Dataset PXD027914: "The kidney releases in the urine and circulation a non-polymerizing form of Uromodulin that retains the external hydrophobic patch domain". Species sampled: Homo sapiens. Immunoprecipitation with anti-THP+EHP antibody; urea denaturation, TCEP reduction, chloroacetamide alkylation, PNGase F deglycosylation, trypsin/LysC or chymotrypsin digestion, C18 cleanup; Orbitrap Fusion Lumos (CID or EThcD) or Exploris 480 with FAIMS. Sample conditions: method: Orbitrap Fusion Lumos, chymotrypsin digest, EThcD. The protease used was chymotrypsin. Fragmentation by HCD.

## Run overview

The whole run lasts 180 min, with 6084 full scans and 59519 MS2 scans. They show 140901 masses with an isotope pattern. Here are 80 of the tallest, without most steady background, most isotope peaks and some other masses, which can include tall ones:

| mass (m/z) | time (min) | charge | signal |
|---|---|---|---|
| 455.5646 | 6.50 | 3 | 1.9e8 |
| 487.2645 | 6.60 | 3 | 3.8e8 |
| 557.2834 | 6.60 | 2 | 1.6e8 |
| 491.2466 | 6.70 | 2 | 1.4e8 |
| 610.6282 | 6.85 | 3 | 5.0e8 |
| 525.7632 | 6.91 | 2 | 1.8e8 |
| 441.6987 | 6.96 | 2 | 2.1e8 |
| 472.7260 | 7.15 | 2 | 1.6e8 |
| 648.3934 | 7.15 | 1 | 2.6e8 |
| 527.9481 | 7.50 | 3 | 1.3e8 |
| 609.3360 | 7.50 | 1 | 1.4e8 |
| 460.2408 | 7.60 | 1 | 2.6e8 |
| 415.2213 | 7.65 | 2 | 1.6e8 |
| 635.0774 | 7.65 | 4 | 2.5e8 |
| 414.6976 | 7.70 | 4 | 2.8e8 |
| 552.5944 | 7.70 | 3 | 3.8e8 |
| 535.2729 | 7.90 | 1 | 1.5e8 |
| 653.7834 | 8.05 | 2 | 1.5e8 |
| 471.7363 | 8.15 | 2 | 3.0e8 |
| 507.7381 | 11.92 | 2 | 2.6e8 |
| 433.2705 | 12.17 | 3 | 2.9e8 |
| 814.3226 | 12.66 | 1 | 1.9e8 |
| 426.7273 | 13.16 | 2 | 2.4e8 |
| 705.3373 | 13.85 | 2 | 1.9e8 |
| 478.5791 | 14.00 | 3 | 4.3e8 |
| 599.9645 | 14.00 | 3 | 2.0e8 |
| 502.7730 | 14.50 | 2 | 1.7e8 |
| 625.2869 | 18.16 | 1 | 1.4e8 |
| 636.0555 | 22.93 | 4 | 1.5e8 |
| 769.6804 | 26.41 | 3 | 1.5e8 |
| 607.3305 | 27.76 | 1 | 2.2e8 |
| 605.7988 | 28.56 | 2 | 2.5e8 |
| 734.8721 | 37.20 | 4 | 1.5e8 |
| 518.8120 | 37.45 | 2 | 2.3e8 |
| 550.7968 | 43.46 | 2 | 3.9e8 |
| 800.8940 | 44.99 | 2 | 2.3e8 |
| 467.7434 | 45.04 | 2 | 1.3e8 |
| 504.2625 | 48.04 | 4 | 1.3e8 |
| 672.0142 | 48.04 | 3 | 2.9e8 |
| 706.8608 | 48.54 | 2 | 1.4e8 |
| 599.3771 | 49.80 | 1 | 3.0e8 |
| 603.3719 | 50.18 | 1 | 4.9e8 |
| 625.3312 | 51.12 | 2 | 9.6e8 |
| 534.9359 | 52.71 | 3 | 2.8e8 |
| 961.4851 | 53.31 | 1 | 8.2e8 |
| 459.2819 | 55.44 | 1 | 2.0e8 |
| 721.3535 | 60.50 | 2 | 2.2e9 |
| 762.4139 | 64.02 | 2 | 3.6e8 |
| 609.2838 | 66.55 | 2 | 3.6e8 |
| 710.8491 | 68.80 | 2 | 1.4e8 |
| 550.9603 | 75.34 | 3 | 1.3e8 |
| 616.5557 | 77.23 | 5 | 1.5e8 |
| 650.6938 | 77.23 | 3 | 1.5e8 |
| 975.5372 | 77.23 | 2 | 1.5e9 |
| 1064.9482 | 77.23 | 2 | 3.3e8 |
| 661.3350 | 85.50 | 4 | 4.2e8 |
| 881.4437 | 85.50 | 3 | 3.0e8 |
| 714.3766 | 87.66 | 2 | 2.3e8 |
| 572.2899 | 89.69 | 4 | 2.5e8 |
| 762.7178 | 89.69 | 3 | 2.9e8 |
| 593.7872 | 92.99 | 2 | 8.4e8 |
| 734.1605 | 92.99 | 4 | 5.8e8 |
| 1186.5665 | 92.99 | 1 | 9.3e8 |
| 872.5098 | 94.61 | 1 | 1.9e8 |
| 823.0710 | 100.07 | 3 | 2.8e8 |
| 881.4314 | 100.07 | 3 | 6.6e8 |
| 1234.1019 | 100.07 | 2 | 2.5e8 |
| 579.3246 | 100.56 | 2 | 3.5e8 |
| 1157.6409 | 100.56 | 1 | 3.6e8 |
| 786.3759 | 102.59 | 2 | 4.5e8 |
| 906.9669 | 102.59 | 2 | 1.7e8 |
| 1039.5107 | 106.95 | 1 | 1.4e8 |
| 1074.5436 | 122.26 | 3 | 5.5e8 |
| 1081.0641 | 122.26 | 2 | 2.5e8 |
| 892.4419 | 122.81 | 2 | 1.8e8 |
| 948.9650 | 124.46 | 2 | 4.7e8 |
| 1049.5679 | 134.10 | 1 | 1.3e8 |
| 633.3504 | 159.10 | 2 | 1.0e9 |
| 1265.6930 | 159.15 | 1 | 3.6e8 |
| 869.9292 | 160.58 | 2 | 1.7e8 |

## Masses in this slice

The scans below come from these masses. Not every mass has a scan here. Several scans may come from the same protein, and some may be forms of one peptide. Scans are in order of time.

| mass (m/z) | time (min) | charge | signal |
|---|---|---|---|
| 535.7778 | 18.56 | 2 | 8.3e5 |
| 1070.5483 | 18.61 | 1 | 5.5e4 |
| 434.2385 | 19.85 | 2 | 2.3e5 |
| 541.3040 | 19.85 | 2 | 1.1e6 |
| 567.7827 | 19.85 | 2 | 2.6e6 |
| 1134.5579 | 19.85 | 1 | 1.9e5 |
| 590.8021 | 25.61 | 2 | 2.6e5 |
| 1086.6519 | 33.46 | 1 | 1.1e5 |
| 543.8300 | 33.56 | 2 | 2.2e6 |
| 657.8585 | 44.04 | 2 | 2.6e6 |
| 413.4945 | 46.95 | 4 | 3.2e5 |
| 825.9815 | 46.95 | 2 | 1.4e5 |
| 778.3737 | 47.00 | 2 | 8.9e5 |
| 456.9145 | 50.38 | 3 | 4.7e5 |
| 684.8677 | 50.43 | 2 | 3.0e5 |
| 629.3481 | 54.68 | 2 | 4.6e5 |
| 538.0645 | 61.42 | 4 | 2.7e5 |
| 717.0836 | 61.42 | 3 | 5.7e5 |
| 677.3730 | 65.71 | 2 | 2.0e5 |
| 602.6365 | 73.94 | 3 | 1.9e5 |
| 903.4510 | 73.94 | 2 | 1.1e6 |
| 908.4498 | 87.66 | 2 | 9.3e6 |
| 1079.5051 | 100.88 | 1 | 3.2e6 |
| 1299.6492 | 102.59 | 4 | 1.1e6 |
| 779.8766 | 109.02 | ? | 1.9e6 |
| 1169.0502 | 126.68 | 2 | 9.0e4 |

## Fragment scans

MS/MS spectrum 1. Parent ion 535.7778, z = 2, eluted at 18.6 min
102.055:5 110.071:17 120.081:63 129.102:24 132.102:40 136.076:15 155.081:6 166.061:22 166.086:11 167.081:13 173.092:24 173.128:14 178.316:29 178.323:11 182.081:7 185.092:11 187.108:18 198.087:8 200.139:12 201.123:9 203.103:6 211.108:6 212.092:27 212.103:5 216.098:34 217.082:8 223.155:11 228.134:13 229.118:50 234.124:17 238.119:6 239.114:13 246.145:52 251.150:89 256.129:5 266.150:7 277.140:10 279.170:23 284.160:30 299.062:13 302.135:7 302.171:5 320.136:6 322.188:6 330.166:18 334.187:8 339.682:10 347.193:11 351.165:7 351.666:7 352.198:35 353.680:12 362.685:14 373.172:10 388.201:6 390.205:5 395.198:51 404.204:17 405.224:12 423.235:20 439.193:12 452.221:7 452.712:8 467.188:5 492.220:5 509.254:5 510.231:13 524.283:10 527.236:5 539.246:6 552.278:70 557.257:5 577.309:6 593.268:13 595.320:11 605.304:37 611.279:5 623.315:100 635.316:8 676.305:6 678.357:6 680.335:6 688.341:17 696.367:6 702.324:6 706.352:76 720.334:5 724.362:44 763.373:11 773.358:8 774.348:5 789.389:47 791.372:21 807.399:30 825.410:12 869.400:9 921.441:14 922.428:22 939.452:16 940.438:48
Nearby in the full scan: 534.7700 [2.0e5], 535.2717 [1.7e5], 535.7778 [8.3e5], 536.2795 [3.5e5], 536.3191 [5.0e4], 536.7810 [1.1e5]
Ion assignments: 132.102 [y1]; 246.145 [y2]; 347.193 [y3]; 251.150 [b2]; 352.198 [b3]; 423.235 [b4]; 552.278 [b5]; 623.315 [b6]; 724.362 [b7]; 362.685 [b7++]; 825.410 [b8]; 939.452 [b9]; 228.134 [y2-H2O]; 229.118 [y2-NH3]; 330.166 [y3-NH3]; 702.324 [y7-NH3]; 940.438 [y9-NH3]; 334.187 [b3-H2O]; 405.224 [b4-H2O]; 605.304 [b6-H2O]; 706.352 [b7-H2O]; 353.680 [b7-H2O++]; 807.399 [b8-H2O]; 404.204 [b8-H2O++]; 921.441 [b9-H2O]; 922.428 [b9-NH3]; 223.155 [a2]; 524.283 [a5]; 595.320 [a6]; 696.367 [a7]; 155.081 [int(TA-H2O)]; 173.092 [int(TA)]; 185.092 [int(TT-H2O)]; 198.087 [int(TN-H2O)]; 203.103 [int(TT)]; 216.098 [int(TN)]; 239.114 [int(HT)]; 302.135 [int(TAE)]; 373.172 [int(TAEA)]; 439.193 [int(HTAE)]; 102.055 [E immonium]; 110.071 [H immonium]
What it could be:
#1 IHTAEATTNL	0.99
Source protein: IgGFc-binding protein (FCGBP, Q9Y6R7)

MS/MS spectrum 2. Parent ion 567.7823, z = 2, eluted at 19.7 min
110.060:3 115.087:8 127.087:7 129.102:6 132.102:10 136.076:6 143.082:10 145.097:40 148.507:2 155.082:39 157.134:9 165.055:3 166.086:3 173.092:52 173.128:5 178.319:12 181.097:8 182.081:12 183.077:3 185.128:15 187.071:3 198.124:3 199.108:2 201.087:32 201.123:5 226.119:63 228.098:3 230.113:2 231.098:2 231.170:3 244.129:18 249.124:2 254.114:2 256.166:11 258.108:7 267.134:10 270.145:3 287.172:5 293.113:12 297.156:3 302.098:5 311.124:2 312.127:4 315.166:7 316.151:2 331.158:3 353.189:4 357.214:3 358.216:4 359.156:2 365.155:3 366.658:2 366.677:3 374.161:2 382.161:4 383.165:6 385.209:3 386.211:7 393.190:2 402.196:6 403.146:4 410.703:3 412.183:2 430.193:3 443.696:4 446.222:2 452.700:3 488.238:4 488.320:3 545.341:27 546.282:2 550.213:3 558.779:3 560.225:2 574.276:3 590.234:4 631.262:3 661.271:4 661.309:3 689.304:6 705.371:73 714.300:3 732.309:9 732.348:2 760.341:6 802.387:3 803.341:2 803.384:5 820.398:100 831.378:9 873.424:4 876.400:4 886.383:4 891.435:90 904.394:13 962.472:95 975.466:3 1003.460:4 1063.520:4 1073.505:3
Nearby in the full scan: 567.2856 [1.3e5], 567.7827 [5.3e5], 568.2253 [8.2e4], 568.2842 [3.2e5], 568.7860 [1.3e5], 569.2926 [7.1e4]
Ion assignments: 132.102 [y1]; 231.170 [y2]; 488.320 [y4]; 545.341 [y5]; 705.371 [y6]; 353.189 [y6++]; 820.398 [y7]; 410.703 [y7++]; 891.435 [y8]; 446.222 [y8++]; 962.472 [y9]; 1063.520 [y10]; 173.092 [b2]; 244.129 [b3]; 315.166 [b4]; 430.193 [b5]; 803.341 [b8]; 904.394 [b9]; 452.700 [b9++]; 1003.460 [b10]; 802.387 [y7-H2O]; 873.424 [y8-H2O]; 155.082 [b2-H2O]; 226.119 [b3-H2O]; 297.156 [b4-H2O]; 412.183 [b5-H2O]; 886.383 [b9-H2O]; 443.696 [b9-H2O++]; 145.097 [a2]; 287.172 [a4]; 402.196 [a5]; 876.400 [a9]; 975.466 [a10]; 558.779 [p-H2O++]; 115.087 [int(AA-CO)]; 143.082 [int(AA)]; 173.128 [int(TV-CO)]; 187.071 [int(AD)]; 201.123 [int(TV)]; 258.108 [int(AAD)]; 359.156 [int(TAAD)]; 374.161 [int(C(cam)GR)]
What it could be:
#1 ATAADC(cam)GRTVL	0.99
Source protein: IgGFc-binding protein (FCGBP, Q9Y6R7)

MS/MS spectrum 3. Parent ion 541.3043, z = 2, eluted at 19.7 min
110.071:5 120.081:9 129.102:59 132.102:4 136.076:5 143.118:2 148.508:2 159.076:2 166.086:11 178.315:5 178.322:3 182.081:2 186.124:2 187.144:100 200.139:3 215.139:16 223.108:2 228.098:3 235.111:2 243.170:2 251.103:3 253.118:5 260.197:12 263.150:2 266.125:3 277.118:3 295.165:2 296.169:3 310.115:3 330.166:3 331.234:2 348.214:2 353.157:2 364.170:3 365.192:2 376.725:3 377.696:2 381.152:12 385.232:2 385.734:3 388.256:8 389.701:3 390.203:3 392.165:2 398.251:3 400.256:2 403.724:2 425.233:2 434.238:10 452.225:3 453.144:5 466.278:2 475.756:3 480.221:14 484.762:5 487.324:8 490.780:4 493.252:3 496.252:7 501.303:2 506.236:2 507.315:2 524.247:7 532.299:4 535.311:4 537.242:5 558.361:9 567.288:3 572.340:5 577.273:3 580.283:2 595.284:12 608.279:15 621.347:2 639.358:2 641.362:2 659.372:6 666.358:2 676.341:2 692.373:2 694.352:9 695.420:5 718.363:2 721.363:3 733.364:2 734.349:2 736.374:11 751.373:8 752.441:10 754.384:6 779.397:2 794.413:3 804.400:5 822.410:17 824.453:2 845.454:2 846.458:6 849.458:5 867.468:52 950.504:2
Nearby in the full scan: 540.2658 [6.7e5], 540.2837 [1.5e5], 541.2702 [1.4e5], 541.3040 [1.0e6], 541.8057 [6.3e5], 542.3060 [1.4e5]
Ion assignments: 132.102 [y1]; 260.197 [y2]; 331.234 [y3]; 388.256 [y4]; 487.324 [y5]; 558.361 [y6]; 695.420 [y7]; 348.214 [y7++]; 752.441 [y8]; 376.725 [y8++]; 867.468 [y9]; 434.238 [y9++]; 490.780 [y10++]; 215.139 [b2]; 330.166 [b3]; 524.247 [b5]; 595.284 [b6]; 694.352 [b7]; 751.373 [b8]; 822.410 [b9]; 950.504 [b10]; 475.756 [b10++]; 243.170 [y2-NH3]; 849.458 [y9-H2O]; 425.233 [y9-H2O++]; 506.236 [b5-H2O]; 577.273 [b6-H2O]; 676.341 [b7-H2O]; 733.364 [b8-H2O]; 804.400 [b9-H2O]; 187.144 [a2]; 496.252 [a5]; 567.288 [a6]; 666.358 [a7]; 794.413 [a9]; 532.299 [p-H2O++]; 200.139 [int(AK)]; 266.125 [int(GHA)]; 310.115 [int(DGH)]; 365.192 [int(GHAV)]; 381.152 [int(DGHA)]; 110.071 [H immonium]
What it could be:
#1 TIDGHAVGAKL	0.99
Source protein: IgGFc-binding protein (FCGBP, Q9Y6R7)

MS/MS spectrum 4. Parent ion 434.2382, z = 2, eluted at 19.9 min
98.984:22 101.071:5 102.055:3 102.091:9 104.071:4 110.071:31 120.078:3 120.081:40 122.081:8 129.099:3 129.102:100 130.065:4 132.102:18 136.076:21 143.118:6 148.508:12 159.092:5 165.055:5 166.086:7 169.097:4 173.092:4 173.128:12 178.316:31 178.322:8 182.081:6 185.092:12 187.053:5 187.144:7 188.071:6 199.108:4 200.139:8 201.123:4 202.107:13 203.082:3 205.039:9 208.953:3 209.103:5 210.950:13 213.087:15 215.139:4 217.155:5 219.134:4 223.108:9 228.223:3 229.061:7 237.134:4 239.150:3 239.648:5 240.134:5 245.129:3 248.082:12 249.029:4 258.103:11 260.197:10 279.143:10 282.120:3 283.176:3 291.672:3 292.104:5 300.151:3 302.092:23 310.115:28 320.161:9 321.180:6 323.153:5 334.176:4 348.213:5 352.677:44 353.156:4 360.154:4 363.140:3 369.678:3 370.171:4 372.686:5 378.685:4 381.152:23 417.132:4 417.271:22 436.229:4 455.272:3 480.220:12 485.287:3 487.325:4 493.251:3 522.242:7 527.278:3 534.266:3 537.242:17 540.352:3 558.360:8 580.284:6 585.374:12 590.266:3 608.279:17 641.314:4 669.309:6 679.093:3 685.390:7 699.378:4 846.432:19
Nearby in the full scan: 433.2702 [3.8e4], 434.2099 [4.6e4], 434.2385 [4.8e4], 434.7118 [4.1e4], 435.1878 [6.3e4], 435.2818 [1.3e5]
Compared with scan 3, the neutral mass is about 214.13 Da lighter. The two peak together, so the shorter may have broken off the longer in the ion source. The peaks in common include scan 3's y1, y2, y5, y6 and y7++. Shifted by that mass: that scan's b5 to 310.115 (b3 here), b6 to 381.152 (b4 here), b7 to 480.220 (b5 here), b8 to 537.242 (b6 here), b9 to 608.279 (b7 here).
Ion assignments: 132.102 [y1]; 260.197 [y2]; 487.325 [y5]; 558.360 [y6]; 348.213 [y7++]; 310.115 [b3]; 381.152 [b4]; 480.220 [b5]; 537.242 [b6]; 608.279 [b7]; 292.104 [b3-H2O]; 363.140 [b4-H2O]; 590.266 [b7-H2O]; 282.120 [a3]; 353.156 [a4]; 580.284 [a7]; 110.071 [H immonium]
What it could be:
#1 DGHAVGAKL	0.99
Source protein: IgGFc-binding protein (FCGBP, Q9Y6R7)

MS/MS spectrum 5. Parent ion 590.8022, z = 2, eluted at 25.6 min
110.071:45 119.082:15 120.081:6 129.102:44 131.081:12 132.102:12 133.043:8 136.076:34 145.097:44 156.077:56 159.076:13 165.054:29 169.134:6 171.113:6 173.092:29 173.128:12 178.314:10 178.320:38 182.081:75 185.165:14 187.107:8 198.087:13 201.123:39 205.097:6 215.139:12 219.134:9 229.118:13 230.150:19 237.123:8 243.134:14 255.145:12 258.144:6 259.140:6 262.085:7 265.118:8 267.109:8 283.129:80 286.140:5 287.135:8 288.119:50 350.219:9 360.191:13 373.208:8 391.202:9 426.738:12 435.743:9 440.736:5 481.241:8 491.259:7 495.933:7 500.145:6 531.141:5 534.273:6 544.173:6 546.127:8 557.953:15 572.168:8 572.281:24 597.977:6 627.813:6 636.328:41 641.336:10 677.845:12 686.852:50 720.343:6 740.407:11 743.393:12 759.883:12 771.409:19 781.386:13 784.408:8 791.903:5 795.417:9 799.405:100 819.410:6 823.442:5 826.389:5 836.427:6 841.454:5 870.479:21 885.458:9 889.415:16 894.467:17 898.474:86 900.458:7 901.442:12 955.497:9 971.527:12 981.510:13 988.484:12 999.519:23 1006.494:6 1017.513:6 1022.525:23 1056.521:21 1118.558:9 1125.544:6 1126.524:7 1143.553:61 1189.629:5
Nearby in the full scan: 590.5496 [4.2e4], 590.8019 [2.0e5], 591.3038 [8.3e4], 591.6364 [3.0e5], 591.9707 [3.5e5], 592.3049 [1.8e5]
Ion assignments: 182.081 [y1]; 283.129 [y2]; 781.386 [y6]; 894.467 [y7]; 1022.525 [y9]; 159.076 [b2]; 287.135 [b4]; 799.405 [b8]; 898.474 [b9]; 999.519 [b10]; 265.118 [y2-H2O]; 198.087 [b3-H2O]; 440.736 [b9-H2O++]; 981.510 [b10-H2O]; 491.259 [b10-H2O++]; 131.081 [a2]; 259.140 [a4]; 771.409 [a8]; 870.479 [a9]; 971.527 [a10]; 136.076 [Y immonium]
What it could be:
#1 GTGAIRNEVTY	0.98
Source protein: IgGFc-binding protein (FCGBP, Q9Y6R7)

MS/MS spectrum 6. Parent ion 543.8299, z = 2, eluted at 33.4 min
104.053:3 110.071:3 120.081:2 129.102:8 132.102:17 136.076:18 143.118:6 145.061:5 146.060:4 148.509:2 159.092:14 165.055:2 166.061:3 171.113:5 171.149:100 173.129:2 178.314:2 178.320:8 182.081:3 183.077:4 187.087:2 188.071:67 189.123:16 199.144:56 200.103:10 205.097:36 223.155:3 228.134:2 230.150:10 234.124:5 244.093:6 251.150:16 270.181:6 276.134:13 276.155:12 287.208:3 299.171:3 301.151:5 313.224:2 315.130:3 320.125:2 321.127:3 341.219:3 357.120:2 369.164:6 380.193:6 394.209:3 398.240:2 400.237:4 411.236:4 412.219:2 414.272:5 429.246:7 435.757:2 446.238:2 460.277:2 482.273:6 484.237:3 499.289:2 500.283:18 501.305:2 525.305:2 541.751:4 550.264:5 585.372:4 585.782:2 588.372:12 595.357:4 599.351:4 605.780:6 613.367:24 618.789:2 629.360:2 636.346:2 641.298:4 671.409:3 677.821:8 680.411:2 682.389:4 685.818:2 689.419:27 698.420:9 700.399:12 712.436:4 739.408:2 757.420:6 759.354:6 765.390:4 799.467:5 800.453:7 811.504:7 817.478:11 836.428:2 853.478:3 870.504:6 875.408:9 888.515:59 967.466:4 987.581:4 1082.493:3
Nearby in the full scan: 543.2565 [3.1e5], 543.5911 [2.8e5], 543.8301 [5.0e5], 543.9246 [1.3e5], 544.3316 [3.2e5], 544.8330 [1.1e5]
Ion assignments: 132.102 [y1]; 189.123 [y2]; 276.155 [y3]; 460.277 [y5]; 588.372 [y6]; 689.419 [y7]; 817.478 [y8]; 888.515 [y9]; 987.581 [y10]; 199.144 [b2]; 270.181 [b3]; 398.240 [b4]; 499.289 [b5]; 698.420 [b7]; 811.504 [b8]; 171.113 [y2-H2O]; 671.409 [y7-H2O]; 799.467 [y8-H2O]; 800.453 [y8-NH3]; 400.237 [y8-H2O++]; 870.504 [y9-H2O]; 435.757 [y9-H2O++]; 680.411 [b7-H2O]; 171.149 [a2]; 145.061 [int(SG)]; 200.103 [int(AQ)]; 230.150 [int(TK)]; 299.171 [int(VAQ)]; 301.151 [int(AQT)]; 313.224 [int(KAI)]; 414.272 [int(TKAI)]; 429.246 [int(AQTK)]
What it could be:
#1 VVAQTKAISGL	0.99
Source protein: IgGFc-binding protein (FCGBP, Q9Y6R7)

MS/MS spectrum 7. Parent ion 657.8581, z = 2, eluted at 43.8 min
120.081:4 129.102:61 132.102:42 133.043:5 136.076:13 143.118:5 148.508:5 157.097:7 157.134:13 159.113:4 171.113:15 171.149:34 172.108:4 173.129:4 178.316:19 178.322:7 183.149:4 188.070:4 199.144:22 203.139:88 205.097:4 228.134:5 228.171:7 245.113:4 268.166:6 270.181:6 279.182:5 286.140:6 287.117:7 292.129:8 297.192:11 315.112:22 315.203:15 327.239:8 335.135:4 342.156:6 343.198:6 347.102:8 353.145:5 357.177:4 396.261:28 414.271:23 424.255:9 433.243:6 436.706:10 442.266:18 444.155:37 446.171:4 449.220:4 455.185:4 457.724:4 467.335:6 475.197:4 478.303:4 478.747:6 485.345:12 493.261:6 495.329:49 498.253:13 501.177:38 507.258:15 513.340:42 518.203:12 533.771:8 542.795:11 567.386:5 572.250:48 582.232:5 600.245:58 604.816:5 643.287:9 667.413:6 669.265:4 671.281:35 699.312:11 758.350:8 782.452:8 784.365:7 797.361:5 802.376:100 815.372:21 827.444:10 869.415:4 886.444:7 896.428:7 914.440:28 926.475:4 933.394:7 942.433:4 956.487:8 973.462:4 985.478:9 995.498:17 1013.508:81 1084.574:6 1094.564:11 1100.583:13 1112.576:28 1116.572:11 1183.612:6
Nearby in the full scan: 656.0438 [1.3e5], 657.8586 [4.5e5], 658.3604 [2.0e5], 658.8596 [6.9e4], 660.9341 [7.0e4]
Ion assignments: 132.102 [y1]; 203.139 [y2]; 802.376 [y8]; 1116.572 [y11]; 199.144 [b2]; 327.239 [b3]; 414.271 [b4]; 513.340 [b5]; 667.413 [b7]; 827.444 [b8]; 956.487 [b9]; 478.747 [b9++]; 1013.508 [b10]; 507.258 [b10++]; 1112.576 [b11]; 1183.612 [b12]; 784.365 [y8-H2O]; 396.261 [b4-H2O]; 495.329 [b5-H2O]; 995.498 [b10-H2O]; 498.253 [b10-H2O++]; 1094.564 [b11-H2O]; 171.149 [a2]; 485.345 [a5]; 129.102 [int(GV-CO)]; 143.118 [int(VA-CO)]; 157.097 [int(GV)]; 171.113 [int(VA)]; 228.134 [int(GVA)]; 228.171 [int(VK)]; 286.140 [int(EGV)]; 297.192 [int(VKS-H2O)]; 315.112 [int(PGC(cam))]; 315.203 [int(VKS)]; 347.102 [int(GC(cam)E)]; 357.177 [int(EGVA)]; 444.155 [int(PGC(cam)E)]; 446.171 [int(C(cam)EGV)]; 501.177 [int(PGC(cam)EG)]; 600.245 [int(PGC(cam)EGV)]; 133.043 [C(cam) immonium]
What it could be:
#1 VVKSVPGC(cam)EGVAL	0.99
Source protein: IgGFc-binding protein (FCGBP, Q9Y6R7)

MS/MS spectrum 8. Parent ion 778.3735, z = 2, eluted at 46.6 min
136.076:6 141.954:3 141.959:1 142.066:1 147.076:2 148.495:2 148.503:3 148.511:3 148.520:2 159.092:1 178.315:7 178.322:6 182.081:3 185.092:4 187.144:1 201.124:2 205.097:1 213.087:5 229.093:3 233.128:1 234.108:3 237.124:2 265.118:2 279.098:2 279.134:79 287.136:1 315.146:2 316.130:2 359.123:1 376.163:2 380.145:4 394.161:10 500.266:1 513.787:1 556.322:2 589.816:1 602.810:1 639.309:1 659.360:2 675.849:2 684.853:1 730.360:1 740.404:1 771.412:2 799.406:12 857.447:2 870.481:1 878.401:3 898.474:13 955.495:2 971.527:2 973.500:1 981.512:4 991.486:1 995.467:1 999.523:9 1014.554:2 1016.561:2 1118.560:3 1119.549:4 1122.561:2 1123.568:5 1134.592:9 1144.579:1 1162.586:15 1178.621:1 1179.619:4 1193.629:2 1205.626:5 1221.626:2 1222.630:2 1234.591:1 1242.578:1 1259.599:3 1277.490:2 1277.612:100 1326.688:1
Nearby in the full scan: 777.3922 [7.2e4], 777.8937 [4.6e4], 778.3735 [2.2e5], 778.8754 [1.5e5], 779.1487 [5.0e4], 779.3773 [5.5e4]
Relative to scan 5, the neutral mass is about 375.14 Da heavier. Shared peaks include that scan's b4, b8, b9, b10 and y1.
Ion assignments: 182.081 [y1]; 279.134 [y2]; 394.161 [y3]; 287.136 [b4]; 556.322 [b6]; 799.406 [b8]; 898.474 [b9]; 999.523 [b10]; 500.266 [b10++]; 1162.586 [b11]; 1277.612 [b12]; 639.309 [b12++]; 981.512 [b10-H2O]; 1144.579 [b11-H2O]; 1259.599 [b12-H2O]; 771.412 [a8]; 870.481 [a9]; 971.527 [a10]; 1134.592 [a11]; 185.092 [int(DP-CO)]; 201.124 [int(VT)]; 213.087 [int(DP)]; 237.124 [int(TY-CO)]; 265.118 [int(TY)]; 279.098 [int(YD)]; 380.145 [int(TYD)]; 136.076 [Y immonium]
What it could be:
#1 GTGAIRNEVTYDPY	0.99
Source protein: IgGFc-binding protein (FCGBP, Q9Y6R7)

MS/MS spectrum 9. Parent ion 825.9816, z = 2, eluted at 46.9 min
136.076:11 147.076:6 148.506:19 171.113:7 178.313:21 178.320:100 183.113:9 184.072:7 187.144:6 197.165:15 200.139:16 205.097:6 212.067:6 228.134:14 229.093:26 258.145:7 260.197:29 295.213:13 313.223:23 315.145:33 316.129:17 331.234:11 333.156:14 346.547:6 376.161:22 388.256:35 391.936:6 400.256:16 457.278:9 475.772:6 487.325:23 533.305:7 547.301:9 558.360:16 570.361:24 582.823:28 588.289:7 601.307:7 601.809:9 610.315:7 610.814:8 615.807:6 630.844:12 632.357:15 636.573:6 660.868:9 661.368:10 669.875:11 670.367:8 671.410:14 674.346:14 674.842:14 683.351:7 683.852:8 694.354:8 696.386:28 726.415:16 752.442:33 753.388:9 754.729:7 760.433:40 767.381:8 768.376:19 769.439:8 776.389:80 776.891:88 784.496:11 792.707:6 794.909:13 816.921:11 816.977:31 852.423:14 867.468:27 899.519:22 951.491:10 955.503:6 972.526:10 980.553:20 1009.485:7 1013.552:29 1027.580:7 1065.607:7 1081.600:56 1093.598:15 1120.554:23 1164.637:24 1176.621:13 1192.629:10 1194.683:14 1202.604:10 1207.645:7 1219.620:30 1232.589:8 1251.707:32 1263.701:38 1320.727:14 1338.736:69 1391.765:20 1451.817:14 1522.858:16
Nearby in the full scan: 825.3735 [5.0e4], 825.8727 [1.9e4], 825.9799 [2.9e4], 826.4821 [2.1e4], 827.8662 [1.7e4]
Compared with scan 3, this peptide measures about 569.35 Da heavier. Shared peaks include scan 3's y2, y3, y4, y5, y6, y8 and y9. Moved by the same mass: that scan's b2 to 784.496 (b8 here), b3 to 899.519 (b9 here), b5 to 1093.598 (b11 here), b6 to 1164.637 (b12 here), b7 to 1263.701 (b13 here).
Ion assignments: 260.197 [y2]; 331.234 [y3]; 388.256 [y4]; 487.325 [y5]; 558.360 [y6]; 752.442 [y8]; 867.468 [y9]; 980.553 [y10]; 1081.600 [y11]; 1194.683 [y12]; 1251.707 [y13]; 1338.736 [y14]; 669.875 [y14++]; 1451.817 [y15]; 726.415 [y15++]; 1522.858 [y16]; 200.139 [b2]; 313.223 [b3]; 400.256 [b4]; 457.278 [b5]; 570.361 [b6]; 671.410 [b7]; 784.496 [b8]; 899.519 [b9]; 1093.598 [b11]; 547.301 [b11++]; 1164.637 [b12]; 582.823 [b12++]; 1263.701 [b13]; 632.357 [b13++]; 1320.727 [b14]; 660.868 [b14++]; 1391.765 [b15]; 696.386 [b15++]; 760.433 [b16++]; 183.113 [b2-NH3]; 295.213 [b3-H2O]; 1065.607 [a11]; 816.977 [p-H2O++]; 171.113 [int(GL)]; 228.134 [int(AVG)]; 258.145 [int(ISG)]; 661.368 [b14++ isotope]
What it could be:
#1 KAISGLTIDGHAVGAKL	0.99
Source protein: IgGFc-binding protein (FCGBP, Q9Y6R7)

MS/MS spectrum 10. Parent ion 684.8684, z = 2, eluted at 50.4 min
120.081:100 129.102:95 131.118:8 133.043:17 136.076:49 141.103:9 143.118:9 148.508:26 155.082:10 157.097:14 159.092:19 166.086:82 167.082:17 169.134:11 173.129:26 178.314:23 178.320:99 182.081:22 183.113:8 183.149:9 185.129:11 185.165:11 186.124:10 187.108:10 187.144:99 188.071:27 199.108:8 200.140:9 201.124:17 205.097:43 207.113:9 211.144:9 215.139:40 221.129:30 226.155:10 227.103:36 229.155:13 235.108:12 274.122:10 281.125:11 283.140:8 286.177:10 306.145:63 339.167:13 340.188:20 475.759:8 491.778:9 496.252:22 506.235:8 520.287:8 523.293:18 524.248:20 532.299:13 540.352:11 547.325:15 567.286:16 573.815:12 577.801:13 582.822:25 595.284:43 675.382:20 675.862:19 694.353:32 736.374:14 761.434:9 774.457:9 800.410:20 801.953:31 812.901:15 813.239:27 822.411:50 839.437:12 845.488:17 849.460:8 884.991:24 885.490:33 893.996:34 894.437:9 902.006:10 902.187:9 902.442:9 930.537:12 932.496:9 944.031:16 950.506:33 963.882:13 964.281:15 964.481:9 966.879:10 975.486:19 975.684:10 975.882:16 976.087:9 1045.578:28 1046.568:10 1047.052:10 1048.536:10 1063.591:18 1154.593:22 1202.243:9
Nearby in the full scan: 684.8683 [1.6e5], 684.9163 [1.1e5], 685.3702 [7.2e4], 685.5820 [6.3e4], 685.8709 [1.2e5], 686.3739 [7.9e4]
Against scan 3, the neutral mass is about 287.13 Da heavier. The peaks in common include scan 3's b2, b5, b6, b7, b9, b10 and b10++. Moved by the same mass, divided by the ion's charge: that scan's y2 to 547.325 (y4 here), y4 to 675.382 (y6 here), y5 to 774.457 (y7 here), y6 to 845.488 (y8 here), y7++ to 491.778 (y9++ here).
Ion assignments: 205.097 [y1]; 306.145 [y2]; 547.325 [y4]; 675.382 [y6]; 774.457 [y7]; 845.488 [y8]; 491.778 [y9++]; 520.287 [y10++]; 1154.593 [y11]; 577.801 [y11++]; 215.139 [b2]; 524.248 [b5]; 595.284 [b6]; 694.353 [b7]; 822.411 [b9]; 950.506 [b10]; 475.759 [b10++]; 1063.591 [b11]; 532.299 [b11++]; 582.822 [b12++]; 506.235 [b5-H2O]; 932.496 [b10-H2O]; 1045.578 [b11-H2O]; 1046.568 [b11-NH3]; 523.293 [b11-H2O++]; 573.815 [b12-H2O++]; 187.144 [a2]; 496.252 [a5]; 567.286 [a6]; 675.862 [p-H2O++]; 159.092 [W immonium]
What it could be:
#1 TIDGHAVGAKLTW	0.99
Source protein: IgGFc-binding protein (FCGBP, Q9Y6R7)

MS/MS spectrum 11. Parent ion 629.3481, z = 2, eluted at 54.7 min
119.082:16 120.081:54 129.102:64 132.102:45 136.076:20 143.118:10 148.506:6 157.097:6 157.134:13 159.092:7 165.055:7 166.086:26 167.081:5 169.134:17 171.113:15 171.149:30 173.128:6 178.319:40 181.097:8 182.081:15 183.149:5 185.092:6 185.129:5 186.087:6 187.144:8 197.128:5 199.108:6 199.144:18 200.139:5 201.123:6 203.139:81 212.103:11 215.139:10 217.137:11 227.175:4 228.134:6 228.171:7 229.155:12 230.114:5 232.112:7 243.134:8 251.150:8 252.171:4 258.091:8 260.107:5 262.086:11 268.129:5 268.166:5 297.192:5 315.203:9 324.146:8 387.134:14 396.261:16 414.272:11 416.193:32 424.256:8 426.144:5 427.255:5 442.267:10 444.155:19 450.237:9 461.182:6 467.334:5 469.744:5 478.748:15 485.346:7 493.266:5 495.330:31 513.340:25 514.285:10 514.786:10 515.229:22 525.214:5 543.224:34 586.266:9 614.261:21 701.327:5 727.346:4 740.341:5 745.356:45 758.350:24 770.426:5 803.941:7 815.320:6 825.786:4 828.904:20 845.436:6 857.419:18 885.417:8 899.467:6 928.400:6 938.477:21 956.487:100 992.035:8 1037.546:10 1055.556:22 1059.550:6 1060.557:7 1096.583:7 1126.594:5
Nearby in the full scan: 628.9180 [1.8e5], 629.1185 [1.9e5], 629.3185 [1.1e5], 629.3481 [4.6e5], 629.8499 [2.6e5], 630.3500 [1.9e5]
Against scan 7, the neutral mass is about 57.02 Da lighter. Recurring here: scan 7's b2, b4, b5, y1 and y2. Moved by the same mass, divided by the ion's charge: scan 7's b8 to 770.426, b9 to 899.467, b9++ to 450.237, b10 to 956.487, b10++ to 478.748.
Ion assignments: 132.102 [y1]; 203.139 [y2]; 745.356 [y8]; 1059.550 [y11]; 199.144 [b2]; 414.272 [b4]; 513.340 [b5]; 770.426 [b8]; 899.467 [b9]; 450.237 [b9++]; 956.487 [b10]; 478.748 [b10++]; 1055.556 [b11]; 1126.594 [b12]; 185.129 [y2-H2O]; 727.346 [y8-H2O]; 396.261 [b4-H2O]; 495.330 [b5-H2O]; 938.477 [b10-H2O]; 469.744 [b10-H2O++]; 1037.546 [b11-H2O]; 171.149 [a2]; 485.346 [a5]; 228.134 [int(GVA)]; 258.091 [int(PGC)]; 297.192 [int(VKS-H2O)]; 315.203 [int(VKS)]; 387.134 [int(PGCE)]; 444.155 [int(PGCEG)]; 543.224 [int(PGCEGV)]; 1060.557 [y11 isotope]
What it could be:
#1 VVKSVPGCEGVAL	0.99
Source protein: IgGFc-binding protein (FCGBP, Q9Y6R7)

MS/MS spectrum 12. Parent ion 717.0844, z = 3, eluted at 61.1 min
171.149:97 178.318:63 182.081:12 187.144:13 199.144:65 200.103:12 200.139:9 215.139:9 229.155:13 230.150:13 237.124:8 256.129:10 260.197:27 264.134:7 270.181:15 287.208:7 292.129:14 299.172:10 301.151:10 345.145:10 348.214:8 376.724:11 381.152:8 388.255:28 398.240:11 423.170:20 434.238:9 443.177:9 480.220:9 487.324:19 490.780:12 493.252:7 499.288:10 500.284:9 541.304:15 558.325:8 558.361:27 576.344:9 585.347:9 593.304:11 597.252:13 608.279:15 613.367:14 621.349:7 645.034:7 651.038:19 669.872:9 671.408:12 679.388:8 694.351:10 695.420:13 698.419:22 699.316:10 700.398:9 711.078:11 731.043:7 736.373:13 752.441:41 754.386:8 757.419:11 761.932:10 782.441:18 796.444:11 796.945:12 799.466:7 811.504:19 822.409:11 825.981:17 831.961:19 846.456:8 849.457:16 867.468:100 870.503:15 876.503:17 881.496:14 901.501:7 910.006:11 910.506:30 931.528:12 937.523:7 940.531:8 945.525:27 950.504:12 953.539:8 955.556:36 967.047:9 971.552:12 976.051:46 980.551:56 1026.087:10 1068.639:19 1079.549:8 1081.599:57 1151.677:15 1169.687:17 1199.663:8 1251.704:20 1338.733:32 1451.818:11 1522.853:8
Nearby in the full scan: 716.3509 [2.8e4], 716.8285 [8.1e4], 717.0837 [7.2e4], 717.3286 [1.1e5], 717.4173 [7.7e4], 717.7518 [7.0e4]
Relative to scan 9, this peptide measures about 498.28 Da heavier. Shared peaks include scan 9's y9, y10, y11, y13, y14, y14++, y15 and y16. Moved by the same mass: that scan's b2 to 698.419 (b7 here), b3 to 811.504 (b8 here), b5 to 955.556 (b10 here), b6 to 1068.639 (b11 here), b7 to 1169.687 (b12 here).
Ion assignments: 260.197 [y2]; 388.255 [y4]; 487.324 [y5]; 558.361 [y6]; 695.420 [y7]; 348.214 [y7++]; 752.441 [y8]; 376.724 [y8++]; 867.468 [y9]; 434.238 [y9++]; 980.551 [y10]; 490.780 [y10++]; 1081.599 [y11]; 541.304 [y11++]; 1251.704 [y13]; 1338.733 [y14]; 669.872 [y14++]; 1451.818 [y15]; 1522.853 [y16]; 761.932 [y16++]; 825.981 [y17++]; 876.503 [y18++]; 940.531 [y19++]; 976.051 [y20++]; 651.038 [y20+++]; 199.144 [b2]; 270.181 [b3]; 398.240 [b4]; 499.288 [b5]; 698.419 [b7]; 811.504 [b8]; 955.556 [b10]; 1068.639 [b11]; 1169.687 [b12]; 585.347 [b12++]; 796.444 [b16++]; 831.961 [b17++]; 881.496 [b18++]; 910.006 [b19++]; 945.525 [b20++]; 849.457 [y9-H2O]; 931.528 [y19-H2O++]; 967.047 [y20-H2O++]; 1151.677 [b12-H2O]; 576.344 [b12-H2O++]; 901.501 [b19-NH3++]; 171.149 [a2]; 711.078 [p-H2O+++]; 187.144 [int(LT-CO)]; 200.103 [int(AQ)]; 200.139 [int(KA)]; 215.139 [int(LT)]; 230.150 [int(TK)]; 299.172 [int(VAQ)]; 301.151 [int(AQT)]; 381.152 [int(DGHA)]; 796.945 [b16++ isotope]
What it could be:
#1 VVAQTKAISGLTIDGHAVGAKL	0.99
Source protein: IgGFc-binding protein (FCGBP, Q9Y6R7)

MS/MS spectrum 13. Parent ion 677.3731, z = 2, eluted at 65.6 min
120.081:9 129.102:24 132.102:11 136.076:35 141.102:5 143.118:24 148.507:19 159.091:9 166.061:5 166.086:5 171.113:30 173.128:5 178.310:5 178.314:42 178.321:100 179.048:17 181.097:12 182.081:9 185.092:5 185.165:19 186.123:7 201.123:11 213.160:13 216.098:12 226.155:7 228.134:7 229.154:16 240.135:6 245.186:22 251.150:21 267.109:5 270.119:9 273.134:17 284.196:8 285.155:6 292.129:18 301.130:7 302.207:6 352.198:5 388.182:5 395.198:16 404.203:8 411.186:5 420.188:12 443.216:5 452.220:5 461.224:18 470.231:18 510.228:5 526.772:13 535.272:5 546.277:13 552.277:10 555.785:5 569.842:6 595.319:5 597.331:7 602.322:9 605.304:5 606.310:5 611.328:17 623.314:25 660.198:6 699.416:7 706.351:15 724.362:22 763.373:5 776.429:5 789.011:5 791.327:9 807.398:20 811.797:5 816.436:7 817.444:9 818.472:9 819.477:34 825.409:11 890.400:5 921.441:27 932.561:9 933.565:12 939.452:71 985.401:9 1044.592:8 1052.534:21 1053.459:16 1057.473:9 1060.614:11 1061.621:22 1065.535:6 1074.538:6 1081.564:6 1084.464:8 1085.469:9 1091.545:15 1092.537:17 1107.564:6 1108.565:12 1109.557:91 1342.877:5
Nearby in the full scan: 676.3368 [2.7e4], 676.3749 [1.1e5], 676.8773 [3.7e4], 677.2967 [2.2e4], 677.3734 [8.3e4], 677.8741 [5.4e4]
Against scan 1, this peptide measures about 283.19 Da heavier. Recurring here: that scan's b2, b3, b5, b6, b7, b8, b9 and y1.
Ion assignments: 132.102 [y1]; 245.186 [y2]; 302.207 [y3]; 251.150 [b2]; 352.198 [b3]; 552.277 [b5]; 623.314 [b6]; 724.362 [b7]; 825.409 [b8]; 939.452 [b9]; 470.231 [b9++]; 1052.534 [b10]; 526.772 [b10++]; 1109.557 [b11]; 284.196 [y3-H2O]; 605.304 [b6-H2O]; 706.351 [b7-H2O]; 807.398 [b8-H2O]; 404.203 [b8-H2O++]; 921.441 [b9-H2O]; 461.224 [b9-H2O++]; 1091.545 [b11-H2O]; 1092.537 [b11-NH3]; 546.277 [b11-H2O++]; 595.319 [a6]; 1081.564 [a11]; 285.155 [int(NLG)]; 388.182 [int(ATTN)]
What it could be:
#1 IHTAEATTNLGLL	0.99
Source protein: IgGFc-binding protein (FCGBP, Q9Y6R7)

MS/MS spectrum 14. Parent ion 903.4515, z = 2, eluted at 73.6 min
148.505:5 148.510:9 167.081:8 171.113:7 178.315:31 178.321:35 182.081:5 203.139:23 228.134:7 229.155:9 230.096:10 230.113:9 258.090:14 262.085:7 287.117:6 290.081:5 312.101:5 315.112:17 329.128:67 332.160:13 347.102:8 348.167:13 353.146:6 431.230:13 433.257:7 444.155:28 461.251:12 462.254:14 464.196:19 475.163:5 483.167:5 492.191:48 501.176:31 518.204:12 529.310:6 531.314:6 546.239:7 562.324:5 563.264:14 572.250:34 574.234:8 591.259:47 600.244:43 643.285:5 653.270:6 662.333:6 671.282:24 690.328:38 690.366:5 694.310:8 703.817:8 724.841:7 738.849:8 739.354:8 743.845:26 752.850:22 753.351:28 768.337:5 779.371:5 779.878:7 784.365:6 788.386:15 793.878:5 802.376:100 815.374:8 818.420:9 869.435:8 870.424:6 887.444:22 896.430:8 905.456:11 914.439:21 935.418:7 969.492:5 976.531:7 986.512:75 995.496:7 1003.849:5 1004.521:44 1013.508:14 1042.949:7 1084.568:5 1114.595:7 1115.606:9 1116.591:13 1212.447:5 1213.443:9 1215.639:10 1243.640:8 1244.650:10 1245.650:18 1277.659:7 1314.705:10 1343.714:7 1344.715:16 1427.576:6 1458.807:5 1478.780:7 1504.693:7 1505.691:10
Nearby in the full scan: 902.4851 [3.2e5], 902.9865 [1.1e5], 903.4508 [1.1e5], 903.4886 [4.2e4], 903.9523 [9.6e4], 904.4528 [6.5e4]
Compared with scan 7, the neutral mass is about 491.19 Da heavier. Recurring here: that scan's y2 and y8. Moved by the same mass: scan 7's b2 to 690.328 (b6 here), b3 to 818.420 (b7 here), b4 to 905.456 (b8 here), b5 to 1004.521 (b9 here), b10 to 1504.693 (b14 here).
Ion assignments: 203.139 [y2]; 802.376 [y8]; 1215.639 [y12]; 1314.705 [y13]; 258.090 [b2]; 329.128 [b3]; 492.191 [b4]; 591.259 [b5]; 690.328 [b6]; 818.420 [b7]; 905.456 [b8]; 1004.521 [b9]; 1504.693 [b14]; 752.850 [b14++]; 784.365 [y8-H2O]; 887.444 [b8-H2O]; 986.512 [b9-H2O]; 743.845 [b14-H2O++]; 230.096 [a2]; 464.196 [a4]; 563.264 [a5]; 662.333 [a6]; 976.531 [a9]; 171.113 [int(VA)]; 228.134 [int(GVA)]; 262.085 [int(C(cam)E-CO)]; 290.081 [int(C(cam)E)]; 315.112 [int(PGC(cam))]; 332.160 [int(PAY)]; 347.102 [int(GC(cam)E)]; 431.230 [int(PAYV)]; 444.155 [int(PGC(cam)E)]; 501.176 [int(PGC(cam)EG)]; 600.244 [int(PGC(cam)EGV)]; 753.351 [b14++ isotope]; 1505.691 [b14 isotope]
What it could be:
#1 C(cam)PAYVVKSVPGC(cam)EGVAL	0.99
Source protein: IgGFc-binding protein (FCGBP, Q9Y6R7)

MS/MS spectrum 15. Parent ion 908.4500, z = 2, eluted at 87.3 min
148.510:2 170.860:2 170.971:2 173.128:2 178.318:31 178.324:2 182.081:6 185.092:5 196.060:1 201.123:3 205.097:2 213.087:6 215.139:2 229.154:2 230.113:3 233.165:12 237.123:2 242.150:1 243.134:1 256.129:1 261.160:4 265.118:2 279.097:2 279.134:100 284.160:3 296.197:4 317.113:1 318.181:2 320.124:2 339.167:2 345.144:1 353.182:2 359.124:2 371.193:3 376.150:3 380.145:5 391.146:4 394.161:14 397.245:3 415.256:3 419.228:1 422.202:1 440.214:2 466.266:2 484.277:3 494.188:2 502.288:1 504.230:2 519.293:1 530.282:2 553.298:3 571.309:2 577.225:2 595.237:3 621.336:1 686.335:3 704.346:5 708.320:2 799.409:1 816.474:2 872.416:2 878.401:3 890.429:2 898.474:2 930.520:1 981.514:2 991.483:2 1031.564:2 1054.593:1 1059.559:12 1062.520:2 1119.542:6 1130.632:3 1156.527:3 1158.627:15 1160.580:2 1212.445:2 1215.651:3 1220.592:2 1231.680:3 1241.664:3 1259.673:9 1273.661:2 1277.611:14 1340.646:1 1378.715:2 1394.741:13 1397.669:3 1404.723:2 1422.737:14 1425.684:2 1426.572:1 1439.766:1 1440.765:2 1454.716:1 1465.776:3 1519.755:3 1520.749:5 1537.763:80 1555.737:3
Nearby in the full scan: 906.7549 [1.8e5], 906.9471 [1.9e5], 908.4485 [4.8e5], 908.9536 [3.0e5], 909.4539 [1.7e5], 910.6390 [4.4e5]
Against scan 8, the neutral mass is about 260.15 Da heavier. Shared peaks include that scan's y1, y2 and y3. Shifted by that mass: that scan's b6 to 816.474 (b8 here), b8 to 1059.559 (b10 here), b9 to 1158.627 (b11 here), b10 to 1259.673 (b12 here), b11 to 1422.737 (b13 here).
Ion assignments: 182.081 [y1]; 279.134 [y2]; 394.161 [y3]; 1156.527 [y9]; 1340.646 [y11]; 1397.669 [y12]; 1555.737 [y14]; 261.160 [b2]; 318.181 [b3]; 419.228 [b4]; 816.474 [b8]; 930.520 [b9]; 1059.559 [b10]; 530.282 [b10++]; 1158.627 [b11]; 1259.673 [b12]; 1422.737 [b13]; 1537.763 [b14]; 376.150 [y3-H2O]; 571.309 [b11-NH3++]; 1241.664 [b12-H2O]; 621.336 [b12-H2O++]; 1404.723 [b13-H2O]; 1519.755 [b14-H2O]; 1520.749 [b14-NH3]; 233.165 [a2]; 1031.564 [a10]; 1130.632 [a11]; 1231.680 [a12]; 1394.741 [a13]; 173.128 [int(VT-CO)]; 185.092 [int(DP-CO)]; 201.123 [int(VT)]; 205.097 [int(FG)]; 213.087 [int(DP)]; 230.113 [int(TGA)]; 237.123 [int(TY-CO)]; 242.150 [int(GAI)]; 265.118 [int(TY)]; 279.097 [int(YD)]; 380.145 [int(TYD)]
What it could be:
#1 LFGTGAIRNEVTYDPY	0.99
Source protein: IgGFc-binding protein (FCGBP, Q9Y6R7)

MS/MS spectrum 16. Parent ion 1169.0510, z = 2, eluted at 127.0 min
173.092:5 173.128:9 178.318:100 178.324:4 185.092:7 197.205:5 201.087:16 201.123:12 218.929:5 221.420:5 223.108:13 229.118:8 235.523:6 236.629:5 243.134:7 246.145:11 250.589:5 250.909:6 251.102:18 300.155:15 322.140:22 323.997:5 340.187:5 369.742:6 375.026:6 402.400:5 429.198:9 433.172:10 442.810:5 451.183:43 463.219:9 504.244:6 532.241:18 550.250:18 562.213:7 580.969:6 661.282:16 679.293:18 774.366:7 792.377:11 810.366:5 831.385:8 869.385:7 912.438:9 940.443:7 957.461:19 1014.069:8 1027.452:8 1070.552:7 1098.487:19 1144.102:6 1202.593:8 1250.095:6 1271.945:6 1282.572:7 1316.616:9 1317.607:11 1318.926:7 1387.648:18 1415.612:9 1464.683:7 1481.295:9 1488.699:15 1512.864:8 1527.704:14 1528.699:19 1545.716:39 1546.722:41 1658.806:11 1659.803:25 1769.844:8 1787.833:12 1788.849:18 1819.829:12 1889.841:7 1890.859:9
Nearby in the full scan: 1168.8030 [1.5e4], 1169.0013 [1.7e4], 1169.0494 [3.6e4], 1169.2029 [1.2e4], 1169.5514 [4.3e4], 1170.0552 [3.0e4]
Ion assignments: 246.145 [y2]; 957.461 [y9]; 1070.552 [y10]; 1316.616 [y12]; 1387.648 [y13]; 1488.699 [y14]; 1545.716 [y15]; 1658.806 [y16]; 1787.833 [y17]; 251.102 [b2]; 322.140 [b3]; 451.183 [b4]; 550.250 [b5]; 679.293 [b6]; 792.377 [b7]; 229.118 [y2-NH3]; 940.443 [y9-NH3]; 1527.704 [y15-H2O]; 1528.699 [y15-NH3]; 1769.844 [y17-H2O]; 433.172 [b4-H2O]; 532.241 [b5-H2O]; 661.282 [b6-H2O]; 774.366 [b7-H2O]; 831.385 [b8-H2O]; 223.108 [a2]; 173.092 [int(TA)]; 201.087 [int(AE)]; 243.134 [int(EL)]; 300.155 [int(AEV)]; 429.198 [int(AEVE)]; 463.219 [int(YAEV)]; 1546.722 [y15 isotope]; 1788.849 [y17 isotope]
What it could be:
#1 SYAEVELGTADMIHTAEATTNL	0.99
Source protein: IgGFc-binding protein (FCGBP, Q9Y6R7)

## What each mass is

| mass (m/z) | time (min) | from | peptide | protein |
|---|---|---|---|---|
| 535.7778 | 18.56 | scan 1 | IHTAEATTNL | FCGBP |
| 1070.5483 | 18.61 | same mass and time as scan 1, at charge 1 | IHTAEATTNL | FCGBP |
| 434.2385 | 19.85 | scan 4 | DGHAVGAKL | FCGBP |
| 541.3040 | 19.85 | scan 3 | TIDGHAVGAKL | FCGBP |
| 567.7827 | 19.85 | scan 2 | ATAADC(cam)GRTVL | FCGBP |
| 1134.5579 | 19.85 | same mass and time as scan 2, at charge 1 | ATAADC(cam)GRTVL | FCGBP |
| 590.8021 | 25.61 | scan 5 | GTGAIRNEVTY | FCGBP |
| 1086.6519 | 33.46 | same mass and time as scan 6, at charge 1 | VVAQTKAISGL | FCGBP |
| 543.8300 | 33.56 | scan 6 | VVAQTKAISGL | FCGBP |
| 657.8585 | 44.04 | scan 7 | VVKSVPGC(cam)EGVAL | FCGBP |
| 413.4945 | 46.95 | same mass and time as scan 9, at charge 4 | KAISGLTIDGHAVGAKL | FCGBP |
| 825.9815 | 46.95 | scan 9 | KAISGLTIDGHAVGAKL | FCGBP |
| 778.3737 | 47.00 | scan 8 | GTGAIRNEVTYDPY | FCGBP |
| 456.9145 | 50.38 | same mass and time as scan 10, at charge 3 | TIDGHAVGAKLTW | FCGBP |
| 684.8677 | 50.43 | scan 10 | TIDGHAVGAKLTW | FCGBP |
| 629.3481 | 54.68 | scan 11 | VVKSVPGCEGVAL | FCGBP |
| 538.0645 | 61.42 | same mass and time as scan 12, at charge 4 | VVAQTKAISGLTIDGHAVGAKL | FCGBP |
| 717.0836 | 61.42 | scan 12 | VVAQTKAISGLTIDGHAVGAKL | FCGBP |
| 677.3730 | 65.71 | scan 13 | IHTAEATTNLGLL | FCGBP |
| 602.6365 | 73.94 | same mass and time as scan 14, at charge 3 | C(cam)PAYVVKSVPGC(cam)EGVAL | FCGBP |
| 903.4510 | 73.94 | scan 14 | C(cam)PAYVVKSVPGC(cam)EGVAL | FCGBP |
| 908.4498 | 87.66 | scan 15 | LFGTGAIRNEVTYDPY | FCGBP |
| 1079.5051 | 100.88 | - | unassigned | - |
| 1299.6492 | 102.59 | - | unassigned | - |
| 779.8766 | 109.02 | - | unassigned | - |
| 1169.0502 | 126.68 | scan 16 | SYAEVELGTADMIHTAEATTNL | FCGBP |

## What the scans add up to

- Scans 1, 2, 3, 4, 5, 6, 7, 8, 9, 10, 11, 12, 13, 14, 15 and 16: 15 peptides of IgGFc-binding protein (FCGBP, Q9Y6R7). These scans cover residues 317-332, 343-383, 392-416 and 427-437 of its 5405 residues.